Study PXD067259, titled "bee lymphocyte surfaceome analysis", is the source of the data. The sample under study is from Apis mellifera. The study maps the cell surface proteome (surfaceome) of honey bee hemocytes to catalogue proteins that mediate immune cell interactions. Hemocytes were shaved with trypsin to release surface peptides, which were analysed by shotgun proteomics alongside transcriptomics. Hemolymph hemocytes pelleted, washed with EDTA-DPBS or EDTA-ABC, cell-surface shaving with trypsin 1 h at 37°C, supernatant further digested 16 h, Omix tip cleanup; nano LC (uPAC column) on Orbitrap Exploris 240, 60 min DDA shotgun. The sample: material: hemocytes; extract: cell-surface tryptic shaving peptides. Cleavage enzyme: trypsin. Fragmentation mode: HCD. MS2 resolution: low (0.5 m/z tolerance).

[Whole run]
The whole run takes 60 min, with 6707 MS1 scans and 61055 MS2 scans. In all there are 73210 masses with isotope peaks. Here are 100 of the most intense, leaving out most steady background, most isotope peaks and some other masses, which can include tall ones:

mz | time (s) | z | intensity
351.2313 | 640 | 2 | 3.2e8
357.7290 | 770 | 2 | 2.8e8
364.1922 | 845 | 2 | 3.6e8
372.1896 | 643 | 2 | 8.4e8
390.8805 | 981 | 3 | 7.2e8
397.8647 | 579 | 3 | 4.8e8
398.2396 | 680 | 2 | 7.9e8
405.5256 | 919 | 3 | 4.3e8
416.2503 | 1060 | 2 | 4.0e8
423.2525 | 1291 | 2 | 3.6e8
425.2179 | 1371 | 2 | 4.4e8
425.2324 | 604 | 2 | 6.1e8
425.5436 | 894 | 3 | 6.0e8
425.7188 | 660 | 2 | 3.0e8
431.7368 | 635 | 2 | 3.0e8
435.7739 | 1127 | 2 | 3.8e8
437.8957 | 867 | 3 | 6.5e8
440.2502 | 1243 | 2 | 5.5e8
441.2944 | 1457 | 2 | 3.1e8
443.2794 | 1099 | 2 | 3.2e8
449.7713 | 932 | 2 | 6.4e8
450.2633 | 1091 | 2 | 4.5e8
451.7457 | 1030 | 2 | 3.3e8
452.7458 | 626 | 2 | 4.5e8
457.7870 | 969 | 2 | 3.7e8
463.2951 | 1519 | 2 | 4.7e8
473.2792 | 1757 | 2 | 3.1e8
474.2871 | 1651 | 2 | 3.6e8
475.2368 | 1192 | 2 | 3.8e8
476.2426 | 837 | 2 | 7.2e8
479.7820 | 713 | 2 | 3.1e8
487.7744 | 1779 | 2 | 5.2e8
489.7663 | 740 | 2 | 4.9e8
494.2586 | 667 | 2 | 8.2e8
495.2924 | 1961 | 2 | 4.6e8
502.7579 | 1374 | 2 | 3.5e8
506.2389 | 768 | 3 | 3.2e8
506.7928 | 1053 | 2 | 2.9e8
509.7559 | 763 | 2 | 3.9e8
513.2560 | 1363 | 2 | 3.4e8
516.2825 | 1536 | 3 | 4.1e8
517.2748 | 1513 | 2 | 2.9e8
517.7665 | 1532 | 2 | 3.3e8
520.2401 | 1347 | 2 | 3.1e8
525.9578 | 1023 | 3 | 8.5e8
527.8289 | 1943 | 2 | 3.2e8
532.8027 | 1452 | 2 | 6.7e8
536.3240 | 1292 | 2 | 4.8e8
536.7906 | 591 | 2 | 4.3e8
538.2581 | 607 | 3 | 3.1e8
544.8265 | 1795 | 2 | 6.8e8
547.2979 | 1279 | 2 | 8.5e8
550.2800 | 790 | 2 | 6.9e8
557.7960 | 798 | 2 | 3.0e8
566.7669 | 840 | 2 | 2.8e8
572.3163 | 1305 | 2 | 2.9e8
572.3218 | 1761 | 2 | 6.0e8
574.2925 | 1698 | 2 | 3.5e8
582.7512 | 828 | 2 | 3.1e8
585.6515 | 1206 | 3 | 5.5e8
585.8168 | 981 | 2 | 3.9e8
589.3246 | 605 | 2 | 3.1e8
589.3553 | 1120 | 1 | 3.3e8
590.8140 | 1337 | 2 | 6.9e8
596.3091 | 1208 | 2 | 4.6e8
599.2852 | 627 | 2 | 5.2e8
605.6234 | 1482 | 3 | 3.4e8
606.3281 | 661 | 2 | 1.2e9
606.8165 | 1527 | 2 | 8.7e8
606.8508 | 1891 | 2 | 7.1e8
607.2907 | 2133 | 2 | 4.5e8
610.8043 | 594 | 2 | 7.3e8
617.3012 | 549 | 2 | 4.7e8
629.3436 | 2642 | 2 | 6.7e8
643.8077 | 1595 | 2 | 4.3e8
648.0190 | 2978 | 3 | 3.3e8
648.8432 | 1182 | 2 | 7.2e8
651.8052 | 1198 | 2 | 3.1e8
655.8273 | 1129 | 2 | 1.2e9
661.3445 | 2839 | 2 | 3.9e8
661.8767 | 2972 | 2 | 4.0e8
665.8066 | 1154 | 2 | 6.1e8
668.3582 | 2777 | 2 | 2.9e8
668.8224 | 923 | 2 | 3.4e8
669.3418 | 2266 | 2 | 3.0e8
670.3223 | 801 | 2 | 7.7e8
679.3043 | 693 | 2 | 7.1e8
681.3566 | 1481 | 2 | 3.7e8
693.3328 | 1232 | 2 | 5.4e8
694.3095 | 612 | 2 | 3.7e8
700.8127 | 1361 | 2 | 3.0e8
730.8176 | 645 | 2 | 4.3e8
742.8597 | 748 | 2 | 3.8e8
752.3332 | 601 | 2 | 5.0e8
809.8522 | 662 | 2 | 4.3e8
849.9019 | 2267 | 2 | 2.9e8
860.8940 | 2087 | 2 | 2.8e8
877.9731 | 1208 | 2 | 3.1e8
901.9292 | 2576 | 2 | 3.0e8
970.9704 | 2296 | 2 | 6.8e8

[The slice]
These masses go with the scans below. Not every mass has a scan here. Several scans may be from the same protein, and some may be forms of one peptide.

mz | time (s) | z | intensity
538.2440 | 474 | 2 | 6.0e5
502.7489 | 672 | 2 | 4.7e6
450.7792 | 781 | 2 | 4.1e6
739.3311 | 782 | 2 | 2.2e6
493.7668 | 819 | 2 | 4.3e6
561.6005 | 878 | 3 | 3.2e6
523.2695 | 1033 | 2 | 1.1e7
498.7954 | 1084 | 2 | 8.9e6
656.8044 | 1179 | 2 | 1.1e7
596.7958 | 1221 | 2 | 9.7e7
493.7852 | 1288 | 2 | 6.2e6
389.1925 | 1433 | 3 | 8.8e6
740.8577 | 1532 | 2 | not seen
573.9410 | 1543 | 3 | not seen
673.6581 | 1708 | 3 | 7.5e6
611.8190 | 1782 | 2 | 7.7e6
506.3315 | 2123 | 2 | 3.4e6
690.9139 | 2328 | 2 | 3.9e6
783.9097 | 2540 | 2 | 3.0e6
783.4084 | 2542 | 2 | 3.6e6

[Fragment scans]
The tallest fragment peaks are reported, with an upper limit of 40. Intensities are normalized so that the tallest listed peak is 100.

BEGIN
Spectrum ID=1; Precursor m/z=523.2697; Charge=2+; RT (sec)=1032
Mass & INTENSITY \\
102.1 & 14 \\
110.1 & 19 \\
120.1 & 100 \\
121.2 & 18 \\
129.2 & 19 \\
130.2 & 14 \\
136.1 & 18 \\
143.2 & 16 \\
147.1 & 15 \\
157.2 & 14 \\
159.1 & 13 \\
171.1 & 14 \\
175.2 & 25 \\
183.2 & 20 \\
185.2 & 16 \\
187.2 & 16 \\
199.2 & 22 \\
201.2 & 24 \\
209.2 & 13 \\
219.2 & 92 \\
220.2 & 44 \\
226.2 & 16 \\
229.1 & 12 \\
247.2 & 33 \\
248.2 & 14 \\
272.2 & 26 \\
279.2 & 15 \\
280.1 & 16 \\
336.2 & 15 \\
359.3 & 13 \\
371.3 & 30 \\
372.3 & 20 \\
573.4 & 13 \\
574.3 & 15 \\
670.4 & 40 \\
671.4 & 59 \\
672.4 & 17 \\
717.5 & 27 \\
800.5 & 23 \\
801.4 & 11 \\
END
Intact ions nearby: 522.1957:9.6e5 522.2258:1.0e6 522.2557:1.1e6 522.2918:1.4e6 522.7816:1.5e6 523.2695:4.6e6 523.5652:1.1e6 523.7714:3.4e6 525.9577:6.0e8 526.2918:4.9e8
Interpreted peaks: a2 = 219.2; y6 = 670.4; b2 = 247.2; y3 = 371.3; y2 = 272.2; y1 = 175.2; y1-H2O = 157.2; y5 = 573.4; b2-H2O = 229.1
Rank 1: FVEPSDVPR
P(correct): 99%
Runners-up: none
Protein: Cytochrome c oxidase assembly protein COX15 homolog isoform X1 (410617, A0A7M7R883)

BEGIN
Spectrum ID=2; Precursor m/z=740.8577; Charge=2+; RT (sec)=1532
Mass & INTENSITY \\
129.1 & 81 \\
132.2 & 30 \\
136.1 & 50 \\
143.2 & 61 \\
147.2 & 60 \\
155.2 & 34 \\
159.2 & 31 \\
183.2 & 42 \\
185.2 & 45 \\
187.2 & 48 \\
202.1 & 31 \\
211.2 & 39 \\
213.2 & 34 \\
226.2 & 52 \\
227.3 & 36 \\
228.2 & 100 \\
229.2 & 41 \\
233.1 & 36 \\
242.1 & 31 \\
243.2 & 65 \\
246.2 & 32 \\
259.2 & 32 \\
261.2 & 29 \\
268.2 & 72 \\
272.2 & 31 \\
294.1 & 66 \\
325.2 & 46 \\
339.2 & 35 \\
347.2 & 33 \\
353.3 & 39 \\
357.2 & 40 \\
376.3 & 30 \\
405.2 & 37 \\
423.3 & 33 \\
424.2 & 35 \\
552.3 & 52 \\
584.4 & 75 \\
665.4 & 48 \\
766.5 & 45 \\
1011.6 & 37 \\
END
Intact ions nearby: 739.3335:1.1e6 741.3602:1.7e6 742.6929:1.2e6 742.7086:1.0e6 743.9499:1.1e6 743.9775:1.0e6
Interpreted peaks: b2 = 228.2; y1-H2O = 129.1; b5 = 584.4; y2 = 294.1; y1 = 147.2; y4 = 552.3; y5 = 665.4; b3-NH3 = 325.2; y6 = 766.5; b2-NH3 = 211.2; y8 = 1011.6; y3 = 423.3
Rank 1: INNQNMTLEEFK
P(correct): 99%
Runners-up: none
Protein: Cytochrome c oxidase assembly protein COX15 homolog isoform X1 (410617, A0A7M7R883)

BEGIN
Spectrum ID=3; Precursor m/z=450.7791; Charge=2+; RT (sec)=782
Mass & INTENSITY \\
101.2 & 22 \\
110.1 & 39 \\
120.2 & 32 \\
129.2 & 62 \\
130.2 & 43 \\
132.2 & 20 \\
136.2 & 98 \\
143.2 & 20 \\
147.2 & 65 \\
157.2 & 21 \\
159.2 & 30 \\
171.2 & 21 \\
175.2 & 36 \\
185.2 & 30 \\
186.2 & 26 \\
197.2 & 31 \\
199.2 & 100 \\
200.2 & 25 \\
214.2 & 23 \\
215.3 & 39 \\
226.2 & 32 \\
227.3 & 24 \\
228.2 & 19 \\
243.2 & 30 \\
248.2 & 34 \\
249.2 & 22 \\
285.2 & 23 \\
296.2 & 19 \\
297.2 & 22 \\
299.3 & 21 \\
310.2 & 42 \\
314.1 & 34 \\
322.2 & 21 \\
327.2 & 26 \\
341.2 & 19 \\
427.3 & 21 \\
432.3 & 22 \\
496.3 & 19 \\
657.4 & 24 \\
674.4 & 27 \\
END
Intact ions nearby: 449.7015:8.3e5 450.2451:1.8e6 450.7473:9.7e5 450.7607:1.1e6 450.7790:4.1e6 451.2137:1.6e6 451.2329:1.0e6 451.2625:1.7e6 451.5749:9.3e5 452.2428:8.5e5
Interpreted peaks: a2 = 199.2; y1 = 147.2; y1-H2O = 129.2; y2 = 248.2; y6 = 674.4; a3 = 327.2; y6-NH3 = 657.4; y4 = 432.3
Rank 1: LLQNAITK
P(correct): 98%
Runners-up: none
Protein: 39S ribosomal protein S30, mitochondrial (412984, A0A7M7R6M2)

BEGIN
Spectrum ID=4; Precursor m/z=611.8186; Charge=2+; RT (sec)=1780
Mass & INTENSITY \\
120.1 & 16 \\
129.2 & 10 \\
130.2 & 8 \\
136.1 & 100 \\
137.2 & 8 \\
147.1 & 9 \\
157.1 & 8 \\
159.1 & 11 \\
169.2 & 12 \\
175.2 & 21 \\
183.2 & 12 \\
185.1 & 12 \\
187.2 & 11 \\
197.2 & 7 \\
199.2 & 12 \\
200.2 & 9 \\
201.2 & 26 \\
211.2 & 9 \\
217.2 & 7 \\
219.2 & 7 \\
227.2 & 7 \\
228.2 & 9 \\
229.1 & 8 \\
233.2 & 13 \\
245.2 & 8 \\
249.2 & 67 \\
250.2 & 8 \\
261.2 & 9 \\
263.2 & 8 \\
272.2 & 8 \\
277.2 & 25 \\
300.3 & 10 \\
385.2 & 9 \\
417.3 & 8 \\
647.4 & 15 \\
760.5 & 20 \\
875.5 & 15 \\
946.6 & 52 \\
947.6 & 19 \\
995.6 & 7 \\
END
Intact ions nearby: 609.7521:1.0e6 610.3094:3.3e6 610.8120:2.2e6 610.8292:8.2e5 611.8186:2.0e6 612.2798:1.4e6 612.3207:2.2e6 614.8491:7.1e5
Interpreted peaks: a2 = 249.2; y8 = 946.6; b2 = 277.2; y1 = 175.2; y6 = 760.5; y8 13C = 947.6; y5 = 647.4; y7 = 875.5; y3 = 417.3; y1-H2O = 157.1
Rank 1: YLADITEIER
P(correct): 99%
Runners-up: none
Protein: 39S ribosomal protein S30, mitochondrial (412984, A0A7M7R6M2)

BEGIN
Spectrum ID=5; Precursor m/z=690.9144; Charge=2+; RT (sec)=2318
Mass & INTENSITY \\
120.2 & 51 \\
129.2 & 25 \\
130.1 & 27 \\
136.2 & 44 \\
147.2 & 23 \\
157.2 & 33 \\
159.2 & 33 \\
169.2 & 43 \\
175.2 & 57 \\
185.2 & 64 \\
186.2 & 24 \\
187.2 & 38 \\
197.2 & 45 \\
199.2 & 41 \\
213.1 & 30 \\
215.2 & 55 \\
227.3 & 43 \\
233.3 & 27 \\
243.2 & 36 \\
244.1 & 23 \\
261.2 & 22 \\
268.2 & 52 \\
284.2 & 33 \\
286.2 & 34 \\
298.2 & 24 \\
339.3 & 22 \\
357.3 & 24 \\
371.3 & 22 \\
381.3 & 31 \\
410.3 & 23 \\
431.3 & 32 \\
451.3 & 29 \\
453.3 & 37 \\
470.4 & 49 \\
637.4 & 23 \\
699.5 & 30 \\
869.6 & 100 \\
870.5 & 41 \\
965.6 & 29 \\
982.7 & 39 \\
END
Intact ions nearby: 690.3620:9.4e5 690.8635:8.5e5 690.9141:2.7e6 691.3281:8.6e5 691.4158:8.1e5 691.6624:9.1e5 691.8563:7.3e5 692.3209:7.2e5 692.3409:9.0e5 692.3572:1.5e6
Interpreted peaks: y8 = 869.6; b2 = 185.2; y1 = 175.2; b3-H2O = 268.2; y4 = 470.4; y8 13C = 870.5; y9 = 982.7; b3 = 286.2; a2 or y1-H2O = 157.2; b4-H2O = 381.3; y6 = 699.5; y9-NH3 = 965.6; a4 = 371.3
Rank 1: LATLLGLTQPPTR
P(correct): 99%
Runners-up: none
Protein: Eukaryotic translation initiation factor 3 subunit A (414004, A0A7M7TFJ6)

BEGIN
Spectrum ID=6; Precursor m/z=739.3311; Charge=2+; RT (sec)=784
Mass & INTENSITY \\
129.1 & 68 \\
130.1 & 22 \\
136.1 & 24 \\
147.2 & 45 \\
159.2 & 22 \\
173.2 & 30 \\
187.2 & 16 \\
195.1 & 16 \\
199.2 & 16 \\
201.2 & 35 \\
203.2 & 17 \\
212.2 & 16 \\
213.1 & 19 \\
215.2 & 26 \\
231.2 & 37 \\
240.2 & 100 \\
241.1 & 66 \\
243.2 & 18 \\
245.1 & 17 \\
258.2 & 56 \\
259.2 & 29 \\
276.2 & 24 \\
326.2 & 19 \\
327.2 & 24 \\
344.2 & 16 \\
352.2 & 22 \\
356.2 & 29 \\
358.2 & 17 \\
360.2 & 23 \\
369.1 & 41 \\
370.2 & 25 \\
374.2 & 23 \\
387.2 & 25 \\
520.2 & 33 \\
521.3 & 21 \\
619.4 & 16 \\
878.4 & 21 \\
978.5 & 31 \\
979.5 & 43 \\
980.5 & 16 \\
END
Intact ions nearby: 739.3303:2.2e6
Interpreted peaks: b2-H2O = 240.2; y1-H2O = 129.1; b2 = 258.2; y1 = 147.2; b3-H2O = 369.1; y4 = 520.2; y8 = 978.5; b3 = 387.2; y2 = 276.2; y5 = 619.4
Rank 1: EQEITEEVDEEK
P(correct): 99%
Runners-up: none
Protein: 39S ribosomal protein S30, mitochondrial (412984, A0A7M7R6M2)

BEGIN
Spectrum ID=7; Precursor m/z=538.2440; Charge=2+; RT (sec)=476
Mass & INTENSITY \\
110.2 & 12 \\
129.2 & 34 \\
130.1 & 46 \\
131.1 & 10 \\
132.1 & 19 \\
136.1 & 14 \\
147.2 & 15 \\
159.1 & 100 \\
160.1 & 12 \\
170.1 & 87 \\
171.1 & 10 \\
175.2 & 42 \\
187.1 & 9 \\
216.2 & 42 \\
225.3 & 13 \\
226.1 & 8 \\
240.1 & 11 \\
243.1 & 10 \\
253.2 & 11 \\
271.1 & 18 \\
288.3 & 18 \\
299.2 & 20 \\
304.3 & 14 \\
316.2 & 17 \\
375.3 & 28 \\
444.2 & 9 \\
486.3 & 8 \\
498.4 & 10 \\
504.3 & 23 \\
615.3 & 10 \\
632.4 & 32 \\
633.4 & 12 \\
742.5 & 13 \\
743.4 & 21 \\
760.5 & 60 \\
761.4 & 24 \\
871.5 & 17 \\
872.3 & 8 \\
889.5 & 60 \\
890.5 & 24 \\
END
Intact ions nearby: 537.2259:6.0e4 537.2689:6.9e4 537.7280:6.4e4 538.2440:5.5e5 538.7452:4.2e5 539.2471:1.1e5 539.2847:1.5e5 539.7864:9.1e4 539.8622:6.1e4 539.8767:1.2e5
Interpreted peaks: y7 = 889.5; y6 = 760.5; y1 = 175.2; y5 = 632.4; y3 = 375.3; y6 13C = 761.4; y7 13C = 890.5; y4 = 504.3; y6-NH3 = 743.4; b2-NH3 = 299.2; a2 = 288.3; b2 = 316.2; y7-H2O = 871.5; y2 = 304.3; y6-H2O = 742.5; y5 13C = 633.4; b3 = 444.2; y4-H2O = 486.3; y7-H2O 13C = 872.3
Rank 1: WEQQEAER
P(correct): 99%
Runners-up: none
Protein: Eukaryotic translation initiation factor 3 subunit A (414004, A0A7M7TFJ6)

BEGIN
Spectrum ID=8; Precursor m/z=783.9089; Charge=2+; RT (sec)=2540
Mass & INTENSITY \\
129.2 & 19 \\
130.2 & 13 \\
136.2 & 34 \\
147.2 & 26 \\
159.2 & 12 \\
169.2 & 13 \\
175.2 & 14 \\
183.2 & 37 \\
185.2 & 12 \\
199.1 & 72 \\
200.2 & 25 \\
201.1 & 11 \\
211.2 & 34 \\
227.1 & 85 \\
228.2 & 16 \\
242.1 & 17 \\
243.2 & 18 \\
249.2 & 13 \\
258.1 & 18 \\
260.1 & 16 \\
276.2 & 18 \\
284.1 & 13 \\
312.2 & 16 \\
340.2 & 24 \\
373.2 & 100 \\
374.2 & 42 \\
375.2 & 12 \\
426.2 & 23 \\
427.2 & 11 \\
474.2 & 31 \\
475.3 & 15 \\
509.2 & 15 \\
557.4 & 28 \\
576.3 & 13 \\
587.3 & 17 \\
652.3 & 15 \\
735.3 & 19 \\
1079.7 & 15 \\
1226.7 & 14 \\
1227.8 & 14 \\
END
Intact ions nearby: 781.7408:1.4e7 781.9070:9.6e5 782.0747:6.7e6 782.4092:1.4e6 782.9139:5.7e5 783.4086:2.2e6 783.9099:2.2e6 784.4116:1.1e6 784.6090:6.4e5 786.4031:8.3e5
Interpreted peaks: y3 = 373.2; a2 = 183.2; immonium Y = 136.2; b2 = 211.2; y4 = 474.2; y1 = 147.2; b3 = 340.2; y1-H2O = 129.2; y2 = 276.2; y2-H2O = 258.1; y5 = 587.3; a3 = 312.2; y9 = 1079.7; y10 = 1226.7
Rank 1: LPEFYDTIITPEK picked at isotope +1
P(correct): 99%
Runners-up: none
Protein: 39S ribosomal protein S30, mitochondrial (412984, A0A7M7R6M2)

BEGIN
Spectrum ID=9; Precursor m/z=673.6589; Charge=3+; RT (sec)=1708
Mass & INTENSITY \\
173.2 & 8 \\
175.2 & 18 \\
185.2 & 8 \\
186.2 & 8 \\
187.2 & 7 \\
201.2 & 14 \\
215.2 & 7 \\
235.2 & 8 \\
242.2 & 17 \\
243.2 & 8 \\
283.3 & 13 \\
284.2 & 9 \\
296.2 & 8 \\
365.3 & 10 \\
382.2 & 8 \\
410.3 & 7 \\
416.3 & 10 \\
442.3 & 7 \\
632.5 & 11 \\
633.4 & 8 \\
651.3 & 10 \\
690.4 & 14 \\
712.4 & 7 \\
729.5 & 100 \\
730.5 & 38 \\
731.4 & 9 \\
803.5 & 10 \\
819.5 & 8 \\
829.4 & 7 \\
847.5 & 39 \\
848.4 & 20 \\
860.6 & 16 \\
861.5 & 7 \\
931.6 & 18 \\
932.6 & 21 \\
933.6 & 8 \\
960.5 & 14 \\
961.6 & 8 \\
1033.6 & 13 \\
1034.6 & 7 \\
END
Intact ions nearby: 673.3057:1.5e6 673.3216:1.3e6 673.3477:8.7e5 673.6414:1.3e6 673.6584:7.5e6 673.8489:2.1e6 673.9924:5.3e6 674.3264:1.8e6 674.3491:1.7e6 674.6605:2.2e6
Interpreted peaks: y6 = 729.5; b8 = 847.5; y6 13C = 730.5; b8 13C = 848.4; y8 = 931.6; y1 = 175.2; y7 = 860.6; b9 = 960.5; y5 = 632.5; y3 = 416.3; b6 = 651.3; y6²⁺ = 365.3; y15²⁺ or a8 = 819.5; b9 13C = 961.6; b3 = 382.2; b8-H2O = 829.4; y7 13C = 861.5; y6-NH3 = 712.4
Rank 1: EDHPDGPVLQAMPSEQIR
P(correct): 99%
Runners-up: none
Protein: Eukaryotic translation initiation factor 3 subunit A (414004, A0A7M7TFJ6)

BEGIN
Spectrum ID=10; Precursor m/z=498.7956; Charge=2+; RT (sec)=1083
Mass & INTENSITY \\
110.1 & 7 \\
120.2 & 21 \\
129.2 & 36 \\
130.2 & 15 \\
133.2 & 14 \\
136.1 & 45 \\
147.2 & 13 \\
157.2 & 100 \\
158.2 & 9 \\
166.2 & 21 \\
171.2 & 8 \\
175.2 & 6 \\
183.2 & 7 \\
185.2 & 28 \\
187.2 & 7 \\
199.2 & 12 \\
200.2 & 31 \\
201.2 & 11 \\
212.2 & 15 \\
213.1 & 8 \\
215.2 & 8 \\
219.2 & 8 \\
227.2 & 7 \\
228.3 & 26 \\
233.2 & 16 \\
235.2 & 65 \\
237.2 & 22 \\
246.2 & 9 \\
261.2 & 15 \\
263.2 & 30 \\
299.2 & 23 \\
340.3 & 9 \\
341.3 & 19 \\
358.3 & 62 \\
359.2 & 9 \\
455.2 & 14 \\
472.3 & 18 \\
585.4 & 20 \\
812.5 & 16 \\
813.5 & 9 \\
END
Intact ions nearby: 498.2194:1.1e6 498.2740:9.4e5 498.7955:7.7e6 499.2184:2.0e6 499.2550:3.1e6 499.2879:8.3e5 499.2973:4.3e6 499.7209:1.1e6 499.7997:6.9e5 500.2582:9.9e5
Interpreted peaks: a2 = 157.2; y3 = 358.3; y1-H2O = 129.2; b2 = 185.2; b3 = 299.2; y5 = 585.4; y3-NH3 = 341.3; y4 = 472.3; y7 = 812.5; y2 = 261.2; y1 = 147.2; y3-H2O = 340.3; y3 13C = 359.2; y7 13C = 813.5
Rank 1: AINIINPNK
P(correct): 99%
Runners-up: none
Protein: Eukaryotic translation initiation factor 3 subunit A (414004, A0A7M7TFJ6)

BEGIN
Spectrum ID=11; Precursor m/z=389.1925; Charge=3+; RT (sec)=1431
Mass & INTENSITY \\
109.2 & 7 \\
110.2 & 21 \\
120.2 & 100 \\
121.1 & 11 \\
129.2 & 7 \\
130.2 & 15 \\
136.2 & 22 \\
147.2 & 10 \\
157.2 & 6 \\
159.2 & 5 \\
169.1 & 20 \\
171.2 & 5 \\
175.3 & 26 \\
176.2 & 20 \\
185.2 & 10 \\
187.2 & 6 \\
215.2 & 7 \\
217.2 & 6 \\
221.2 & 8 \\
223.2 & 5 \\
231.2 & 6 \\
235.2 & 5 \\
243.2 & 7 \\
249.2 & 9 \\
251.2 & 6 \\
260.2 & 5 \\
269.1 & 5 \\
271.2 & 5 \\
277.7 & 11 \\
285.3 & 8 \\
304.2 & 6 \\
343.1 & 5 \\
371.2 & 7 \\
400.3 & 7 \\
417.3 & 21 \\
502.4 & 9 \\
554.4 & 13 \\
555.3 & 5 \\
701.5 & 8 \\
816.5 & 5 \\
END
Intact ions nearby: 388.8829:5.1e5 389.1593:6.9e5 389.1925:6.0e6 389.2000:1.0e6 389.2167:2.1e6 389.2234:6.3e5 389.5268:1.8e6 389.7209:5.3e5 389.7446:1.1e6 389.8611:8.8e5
Interpreted peaks: immonium F = 120.2; y1 = 175.3; y3 = 417.3; immonium H = 110.2; y4 = 554.4; y4²⁺ = 277.7; b2 = 249.2; y5 = 701.5; a2 = 221.2; y2 = 304.2; b2-H2O = 231.2; y1-H2O = 157.2; y6 = 816.5; y4 13C = 555.3
Rank 1: FTTDFHLER
P(correct): 99%
Runners-up: none
Protein: Eukaryotic translation initiation factor 3 subunit A (414004, A0A7M7TFJ6)

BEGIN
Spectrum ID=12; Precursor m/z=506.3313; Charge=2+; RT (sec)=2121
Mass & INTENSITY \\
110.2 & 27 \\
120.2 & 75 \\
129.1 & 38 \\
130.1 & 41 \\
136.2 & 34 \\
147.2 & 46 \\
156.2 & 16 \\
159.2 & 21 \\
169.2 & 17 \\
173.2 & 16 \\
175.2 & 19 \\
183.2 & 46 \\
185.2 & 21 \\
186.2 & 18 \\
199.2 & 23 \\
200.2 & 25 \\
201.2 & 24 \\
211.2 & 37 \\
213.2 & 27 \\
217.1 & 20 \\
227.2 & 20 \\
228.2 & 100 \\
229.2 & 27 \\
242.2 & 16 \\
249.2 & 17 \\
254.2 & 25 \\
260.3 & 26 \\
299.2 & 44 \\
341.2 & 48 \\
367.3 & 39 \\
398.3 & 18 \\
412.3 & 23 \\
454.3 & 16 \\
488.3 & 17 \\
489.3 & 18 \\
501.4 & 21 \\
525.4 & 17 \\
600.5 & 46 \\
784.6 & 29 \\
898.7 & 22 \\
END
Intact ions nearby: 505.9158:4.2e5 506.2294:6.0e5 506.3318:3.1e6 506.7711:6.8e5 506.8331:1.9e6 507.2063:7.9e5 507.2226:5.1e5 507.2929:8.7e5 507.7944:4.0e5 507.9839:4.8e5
Interpreted peaks: b2 = 228.2; y5 = 600.5; y1 = 147.2; b3 = 299.2; y1-NH3 = 130.1; y1-H2O = 129.1; b2-NH3 = 211.2; y7 = 784.6; y2 = 260.3; a2 = 200.2; b4 = 412.3; y8 = 898.7; y4 = 501.4
Rank 1: INALVQIIK
P(correct): 99%
Runners-up: none
Protein: 39S ribosomal protein S30, mitochondrial (412984, A0A7M7R6M2)

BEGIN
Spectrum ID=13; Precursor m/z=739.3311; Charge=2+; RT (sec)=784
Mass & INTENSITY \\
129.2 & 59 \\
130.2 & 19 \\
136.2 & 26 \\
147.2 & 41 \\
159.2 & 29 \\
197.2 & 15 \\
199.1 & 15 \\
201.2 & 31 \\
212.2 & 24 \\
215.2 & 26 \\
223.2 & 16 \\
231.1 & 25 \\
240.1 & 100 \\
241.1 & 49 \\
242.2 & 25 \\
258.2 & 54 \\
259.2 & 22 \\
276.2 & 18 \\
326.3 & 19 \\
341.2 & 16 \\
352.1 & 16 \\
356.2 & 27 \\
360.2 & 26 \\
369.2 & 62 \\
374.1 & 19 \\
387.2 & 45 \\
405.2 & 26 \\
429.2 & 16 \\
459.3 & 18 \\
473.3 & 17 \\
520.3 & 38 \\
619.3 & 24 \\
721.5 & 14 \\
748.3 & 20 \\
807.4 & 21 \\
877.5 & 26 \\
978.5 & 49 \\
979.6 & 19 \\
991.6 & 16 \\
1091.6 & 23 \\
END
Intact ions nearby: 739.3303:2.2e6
Same precursor as scan 6 and at about the same time. The peaks in common include that scan's b2, b3, y1, y2, y4, y5 and y8.
Interpreted peaks: b2-H2O = 240.1; b3-H2O = 369.2; y1-H2O = 129.2; b2 = 258.2; y8 = 978.5; b3 = 387.2; y1 = 147.2; y4 = 520.3; y7 = 877.5; y3 = 405.2; y5 = 619.3; y9 = 1091.6; y6 = 748.3; y8 13C = 979.6; y2 = 276.2
Rank 1: EQEITEEVDEEK
P(correct): 99%
Runners-up: none
Protein: 39S ribosomal protein S30, mitochondrial (412984, A0A7M7R6M2)

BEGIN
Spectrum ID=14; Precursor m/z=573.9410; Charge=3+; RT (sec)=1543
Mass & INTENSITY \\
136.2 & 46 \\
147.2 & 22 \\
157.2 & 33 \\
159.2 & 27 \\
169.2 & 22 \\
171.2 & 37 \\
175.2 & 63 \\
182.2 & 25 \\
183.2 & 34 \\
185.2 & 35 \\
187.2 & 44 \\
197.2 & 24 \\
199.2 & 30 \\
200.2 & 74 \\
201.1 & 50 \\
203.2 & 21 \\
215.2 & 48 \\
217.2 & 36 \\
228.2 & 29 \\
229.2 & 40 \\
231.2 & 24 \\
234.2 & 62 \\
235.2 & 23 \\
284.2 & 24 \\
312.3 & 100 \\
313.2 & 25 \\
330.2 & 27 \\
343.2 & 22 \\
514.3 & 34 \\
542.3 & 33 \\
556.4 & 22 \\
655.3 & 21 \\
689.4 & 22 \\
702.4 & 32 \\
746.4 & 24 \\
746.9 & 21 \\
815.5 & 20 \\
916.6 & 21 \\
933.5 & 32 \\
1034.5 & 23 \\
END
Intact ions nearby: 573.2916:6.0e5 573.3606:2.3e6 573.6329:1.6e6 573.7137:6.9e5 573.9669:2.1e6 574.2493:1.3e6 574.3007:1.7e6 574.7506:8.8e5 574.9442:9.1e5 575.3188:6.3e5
Interpreted peaks: y2 = 312.3; y1 = 175.2; a2 = 234.2; y5 = 702.4; b3²⁺ = 182.2; y4-H2O = 556.4; y7 = 916.6; y6 = 815.5
Rank 1: NFTENPTTIQFDHR
P(correct): 90%
Runners-up: none
Protein: Cytochrome c oxidase assembly protein COX15 homolog isoform X1 (410617, A0A7M7R883)

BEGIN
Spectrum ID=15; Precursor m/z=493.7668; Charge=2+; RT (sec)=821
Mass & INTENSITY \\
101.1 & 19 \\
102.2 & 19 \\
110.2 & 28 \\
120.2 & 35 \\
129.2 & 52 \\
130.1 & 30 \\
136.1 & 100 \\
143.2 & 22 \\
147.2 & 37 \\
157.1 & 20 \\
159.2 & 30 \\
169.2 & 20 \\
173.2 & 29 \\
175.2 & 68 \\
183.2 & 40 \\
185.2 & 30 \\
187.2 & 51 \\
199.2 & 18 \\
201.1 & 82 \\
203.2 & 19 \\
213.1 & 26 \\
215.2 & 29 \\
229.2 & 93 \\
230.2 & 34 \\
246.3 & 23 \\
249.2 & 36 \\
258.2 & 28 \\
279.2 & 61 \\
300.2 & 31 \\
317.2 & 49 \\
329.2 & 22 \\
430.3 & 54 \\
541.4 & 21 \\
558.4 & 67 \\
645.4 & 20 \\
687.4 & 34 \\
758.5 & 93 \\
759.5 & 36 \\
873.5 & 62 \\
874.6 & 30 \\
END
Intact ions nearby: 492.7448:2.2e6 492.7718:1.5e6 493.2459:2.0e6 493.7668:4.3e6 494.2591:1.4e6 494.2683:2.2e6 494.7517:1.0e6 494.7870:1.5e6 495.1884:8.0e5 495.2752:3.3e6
Interpreted peaks: y7 = 758.5; b2 = 229.2; a2 = 201.1; y1 = 175.2; y5 = 558.4; y8 = 873.5; y4 = 430.3; y3 = 317.2; y7 13C = 759.5; y6 = 687.4; b3 = 300.2; y8 13C = 874.6; y2 = 246.3; y5-NH3 = 541.4; y1-H2O = 157.1
Rank 1: LDAEQIAAR
P(correct): 99%
Runners-up: none
Protein: Eukaryotic translation initiation factor 3 subunit A (414004, A0A7M7TFJ6)

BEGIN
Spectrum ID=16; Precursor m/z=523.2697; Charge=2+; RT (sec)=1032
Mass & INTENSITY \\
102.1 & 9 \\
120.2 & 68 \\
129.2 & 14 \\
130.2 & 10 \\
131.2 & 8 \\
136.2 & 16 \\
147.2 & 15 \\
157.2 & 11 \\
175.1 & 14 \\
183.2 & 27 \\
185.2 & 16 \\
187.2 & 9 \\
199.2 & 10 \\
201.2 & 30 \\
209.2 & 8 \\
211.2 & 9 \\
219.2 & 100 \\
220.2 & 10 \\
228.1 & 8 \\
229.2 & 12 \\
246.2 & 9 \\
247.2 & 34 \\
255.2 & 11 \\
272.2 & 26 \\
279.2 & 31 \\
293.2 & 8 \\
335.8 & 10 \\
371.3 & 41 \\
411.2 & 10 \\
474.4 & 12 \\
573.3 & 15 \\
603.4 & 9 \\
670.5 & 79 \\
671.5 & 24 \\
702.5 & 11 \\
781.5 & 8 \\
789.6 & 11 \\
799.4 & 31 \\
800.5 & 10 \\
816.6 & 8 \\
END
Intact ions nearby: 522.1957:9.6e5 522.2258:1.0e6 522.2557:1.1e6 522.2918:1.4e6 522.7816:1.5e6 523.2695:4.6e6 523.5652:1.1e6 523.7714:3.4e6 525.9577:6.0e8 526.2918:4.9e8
Same precursor as scan 1 and at about the same time. Recurring here: that scan's b2, y1, y2, y3, y5 and y6.
Interpreted peaks: a2 = 219.2; y6 = 670.5; y3 = 371.3; b2 = 247.2; y7 = 799.4; y2 = 272.2; y6 13C = 671.5; y5 = 573.3; y1 = 175.1; b2-H2O = 229.2; y2-NH3 = 255.2; y1-H2O = 157.2; y7 13C = 800.5; y6²⁺ = 335.8
Rank 1: FVEPSDVPR
P(correct): 99%
Runners-up: none
Protein: Cytochrome c oxidase assembly protein COX15 homolog isoform X1 (410617, A0A7M7R883)

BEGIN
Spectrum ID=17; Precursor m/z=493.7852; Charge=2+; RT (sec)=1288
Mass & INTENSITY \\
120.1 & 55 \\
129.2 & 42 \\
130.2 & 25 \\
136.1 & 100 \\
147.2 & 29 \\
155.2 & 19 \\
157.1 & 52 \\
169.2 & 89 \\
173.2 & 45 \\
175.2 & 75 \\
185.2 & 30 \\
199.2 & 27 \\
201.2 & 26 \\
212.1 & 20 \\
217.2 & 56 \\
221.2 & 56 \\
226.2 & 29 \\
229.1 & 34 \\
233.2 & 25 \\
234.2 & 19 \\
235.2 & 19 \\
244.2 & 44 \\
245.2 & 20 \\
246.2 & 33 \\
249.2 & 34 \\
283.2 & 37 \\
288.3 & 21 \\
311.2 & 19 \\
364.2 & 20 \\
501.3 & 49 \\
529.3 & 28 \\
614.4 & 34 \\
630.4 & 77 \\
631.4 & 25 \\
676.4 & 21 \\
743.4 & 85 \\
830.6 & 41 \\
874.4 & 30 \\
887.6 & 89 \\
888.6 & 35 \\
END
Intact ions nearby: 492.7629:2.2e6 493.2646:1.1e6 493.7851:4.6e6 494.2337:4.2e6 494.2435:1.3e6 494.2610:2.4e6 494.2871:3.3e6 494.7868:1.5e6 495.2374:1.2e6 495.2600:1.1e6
Interpreted peaks: y8 = 887.6; y6 = 743.4; y5 = 630.4; y1 = 175.2; b2 = 157.1; y4 = 501.3; b3 = 244.2; a2 = 129.2; y7 = 830.6; y8 13C = 888.6; b3-H2O = 226.2; y5 13C = 631.4; y2 = 288.3
Rank 1: VGSLENVIR
P(correct): 99%
Runners-up: none
Protein: Eukaryotic translation initiation factor 3 subunit A (414004, A0A7M7TFJ6)

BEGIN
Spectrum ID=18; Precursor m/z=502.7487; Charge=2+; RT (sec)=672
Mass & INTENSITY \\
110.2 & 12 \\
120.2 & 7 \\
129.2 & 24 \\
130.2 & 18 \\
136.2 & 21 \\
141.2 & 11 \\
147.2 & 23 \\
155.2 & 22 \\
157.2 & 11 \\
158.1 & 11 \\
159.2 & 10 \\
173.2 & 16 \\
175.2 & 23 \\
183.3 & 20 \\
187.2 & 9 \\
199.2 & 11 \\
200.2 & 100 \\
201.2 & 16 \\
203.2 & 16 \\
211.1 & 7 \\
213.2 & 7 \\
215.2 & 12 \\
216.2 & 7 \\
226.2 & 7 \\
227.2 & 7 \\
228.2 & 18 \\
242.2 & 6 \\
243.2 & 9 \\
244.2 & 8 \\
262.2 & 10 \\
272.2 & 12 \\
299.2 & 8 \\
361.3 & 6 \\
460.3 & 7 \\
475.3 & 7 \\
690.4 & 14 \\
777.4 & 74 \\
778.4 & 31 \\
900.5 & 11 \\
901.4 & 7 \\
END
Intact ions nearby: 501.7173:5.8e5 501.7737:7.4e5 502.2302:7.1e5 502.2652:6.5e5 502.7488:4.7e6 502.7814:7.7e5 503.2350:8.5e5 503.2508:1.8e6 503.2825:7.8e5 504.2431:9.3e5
Interpreted peaks: a2 = 200.2; y6 = 777.4; y6 13C = 778.4; y1 = 175.2; b2 = 228.2; y5 = 690.4; y1-H2O = 157.2; y3 = 475.3; b2-NH3 = 211.1; y2 = 361.3
Rank 1: NISSQNWR
P(correct): 99%
Runners-up: none
Protein: Eukaryotic translation initiation factor 3 subunit A (414004, A0A7M7TFJ6)

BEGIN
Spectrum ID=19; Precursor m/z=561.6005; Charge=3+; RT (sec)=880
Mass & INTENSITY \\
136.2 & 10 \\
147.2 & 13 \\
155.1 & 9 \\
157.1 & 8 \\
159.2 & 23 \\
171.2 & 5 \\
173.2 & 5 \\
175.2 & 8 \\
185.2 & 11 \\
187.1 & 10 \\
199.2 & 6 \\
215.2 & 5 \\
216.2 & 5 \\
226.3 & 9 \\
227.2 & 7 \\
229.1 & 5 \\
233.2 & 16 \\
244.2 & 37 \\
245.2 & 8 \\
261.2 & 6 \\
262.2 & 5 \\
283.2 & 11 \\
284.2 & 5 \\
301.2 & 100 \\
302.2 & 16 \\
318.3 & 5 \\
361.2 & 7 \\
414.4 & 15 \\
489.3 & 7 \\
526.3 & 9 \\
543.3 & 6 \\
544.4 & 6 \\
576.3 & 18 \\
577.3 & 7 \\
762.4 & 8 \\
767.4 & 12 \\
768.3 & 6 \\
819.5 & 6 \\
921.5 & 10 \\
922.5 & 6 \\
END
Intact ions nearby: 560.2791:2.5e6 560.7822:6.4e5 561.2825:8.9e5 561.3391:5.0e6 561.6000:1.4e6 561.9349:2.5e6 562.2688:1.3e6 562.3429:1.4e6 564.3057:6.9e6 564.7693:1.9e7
Interpreted peaks: y2-H2O = 244.2; immonium W = 159.2; y5 = 576.3; b7 = 767.4; b9 = 921.5; a2 = 226.3; y1 = 175.2; y1-H2O = 157.1; y6 = 762.4; y3 = 361.2; y4 = 489.3; b9 13C = 922.5; y7 = 819.5; b7 13C = 768.3
Rank 1: RPPEDDGPGWSQVSR
P(correct): 99%
Runners-up: none
Protein: Eukaryotic translation initiation factor 3 subunit A (414004, A0A7M7TFJ6)

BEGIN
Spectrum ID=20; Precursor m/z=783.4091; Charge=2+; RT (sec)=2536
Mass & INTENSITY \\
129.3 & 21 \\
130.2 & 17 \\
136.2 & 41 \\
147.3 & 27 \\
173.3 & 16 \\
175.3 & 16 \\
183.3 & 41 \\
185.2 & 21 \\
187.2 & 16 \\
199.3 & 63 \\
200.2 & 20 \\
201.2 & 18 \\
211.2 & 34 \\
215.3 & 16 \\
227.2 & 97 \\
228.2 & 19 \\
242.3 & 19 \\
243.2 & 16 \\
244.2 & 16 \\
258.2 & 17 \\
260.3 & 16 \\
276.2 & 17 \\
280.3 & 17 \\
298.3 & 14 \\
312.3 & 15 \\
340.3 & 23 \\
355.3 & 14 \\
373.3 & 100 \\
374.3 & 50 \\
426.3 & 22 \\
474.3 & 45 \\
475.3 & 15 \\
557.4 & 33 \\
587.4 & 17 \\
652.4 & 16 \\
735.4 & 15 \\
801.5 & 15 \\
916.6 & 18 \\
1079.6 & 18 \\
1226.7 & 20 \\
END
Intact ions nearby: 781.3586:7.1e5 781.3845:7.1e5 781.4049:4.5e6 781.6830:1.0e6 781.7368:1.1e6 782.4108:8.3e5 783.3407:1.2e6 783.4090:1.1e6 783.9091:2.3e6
Interpreted peaks: y3 = 373.3; y4 = 474.3; immonium Y = 136.2; a2 = 183.3; b2 = 211.2; y1 = 147.3; b3 = 340.3; y1-H2O = 129.3; y10 = 1226.7; y9 = 1079.6; y8 = 916.6; y5 = 587.4; y2-H2O = 258.2; y2 = 276.2; y7 = 801.5; a3 = 312.3; y4 13C = 475.3; y3-H2O = 355.3
Rank 1: LPEFYDTIITPEK
P(correct): 99%
Runners-up: none
Protein: 39S ribosomal protein S30, mitochondrial (412984, A0A7M7R6M2)

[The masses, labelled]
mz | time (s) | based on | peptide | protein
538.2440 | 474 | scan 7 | WEQQEAER | Eukaryotic translation initiation factor 3 subunit A (A0A7M7TFJ6)
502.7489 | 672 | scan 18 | NISSQNWR | Eukaryotic translation initiation factor 3 subunit A (A0A7M7TFJ6)
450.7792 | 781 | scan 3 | LLQNAITK | 39S ribosomal protein S30, mitochondrial (A0A7M7R6M2)
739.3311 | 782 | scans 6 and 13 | EQEITEEVDEEK | 39S ribosomal protein S30, mitochondrial (A0A7M7R6M2)
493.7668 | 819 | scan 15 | LDAEQIAAR | Eukaryotic translation initiation factor 3 subunit A (A0A7M7TFJ6)
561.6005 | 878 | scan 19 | RPPEDDGPGWSQVSR | Eukaryotic translation initiation factor 3 subunit A (A0A7M7TFJ6)
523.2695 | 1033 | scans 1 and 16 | FVEPSDVPR | Cytochrome c oxidase assembly protein COX15 homolog isoform X1 (A0A7M7R883)
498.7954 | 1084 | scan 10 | AINIINPNK | Eukaryotic translation initiation factor 3 subunit A (A0A7M7TFJ6)
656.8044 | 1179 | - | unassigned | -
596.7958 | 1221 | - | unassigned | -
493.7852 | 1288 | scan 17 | VGSLENVIR | Eukaryotic translation initiation factor 3 subunit A (A0A7M7TFJ6)
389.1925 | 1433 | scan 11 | FTTDFHLER | Eukaryotic translation initiation factor 3 subunit A (A0A7M7TFJ6)
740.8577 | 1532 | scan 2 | INNQNMTLEEFK | Cytochrome c oxidase assembly protein COX15 homolog isoform X1 (A0A7M7R883)
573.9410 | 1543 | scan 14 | NFTENPTTIQFDHR | Cytochrome c oxidase assembly protein COX15 homolog isoform X1 (A0A7M7R883)
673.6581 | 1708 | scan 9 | EDHPDGPVLQAMPSEQIR | Eukaryotic translation initiation factor 3 subunit A (A0A7M7TFJ6)
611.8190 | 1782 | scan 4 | YLADITEIER | 39S ribosomal protein S30, mitochondrial (A0A7M7R6M2)
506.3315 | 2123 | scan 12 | INALVQIIK | 39S ribosomal protein S30, mitochondrial (A0A7M7R6M2)
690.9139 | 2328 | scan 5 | LATLLGLTQPPTR | Eukaryotic translation initiation factor 3 subunit A (A0A7M7TFJ6)
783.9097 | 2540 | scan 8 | LPEFYDTIITPEK picked at isotope +1 | 39S ribosomal protein S30, mitochondrial (A0A7M7R6M2)
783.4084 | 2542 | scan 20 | LPEFYDTIITPEK | 39S ribosomal protein S30, mitochondrial (A0A7M7R6M2)

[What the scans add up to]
- Scans 1, 2, 14 and 16: 3 peptides of Cytochrome c oxidase assembly protein COX15 homolog isoform X1 (410617, A0A7M7R883). These scans cover residues 139-150, 217-225 and 332-345 of its 431 residues.
- Scans 3, 4, 6, 8, 12, 13 and 20: 5 peptides of 39S ribosomal protein S30, mitochondrial (412984, A0A7M7R6M2). These scans cover residues 113-134, 151-162, 165-172 and 452-461 of its 551 residues.
- Scans 5, 7, 9, 10, 11, 15, 17, 18 and 19: 9 peptides of Eukaryotic translation initiation factor 3 subunit A (414004, A0A7M7TFJ6). These scans cover residues 85-93, 357-369, 461-469, 503-520, 533-541, 664-672, 725-732, 1039-1046 and 1083-1097 of its 1098 residues.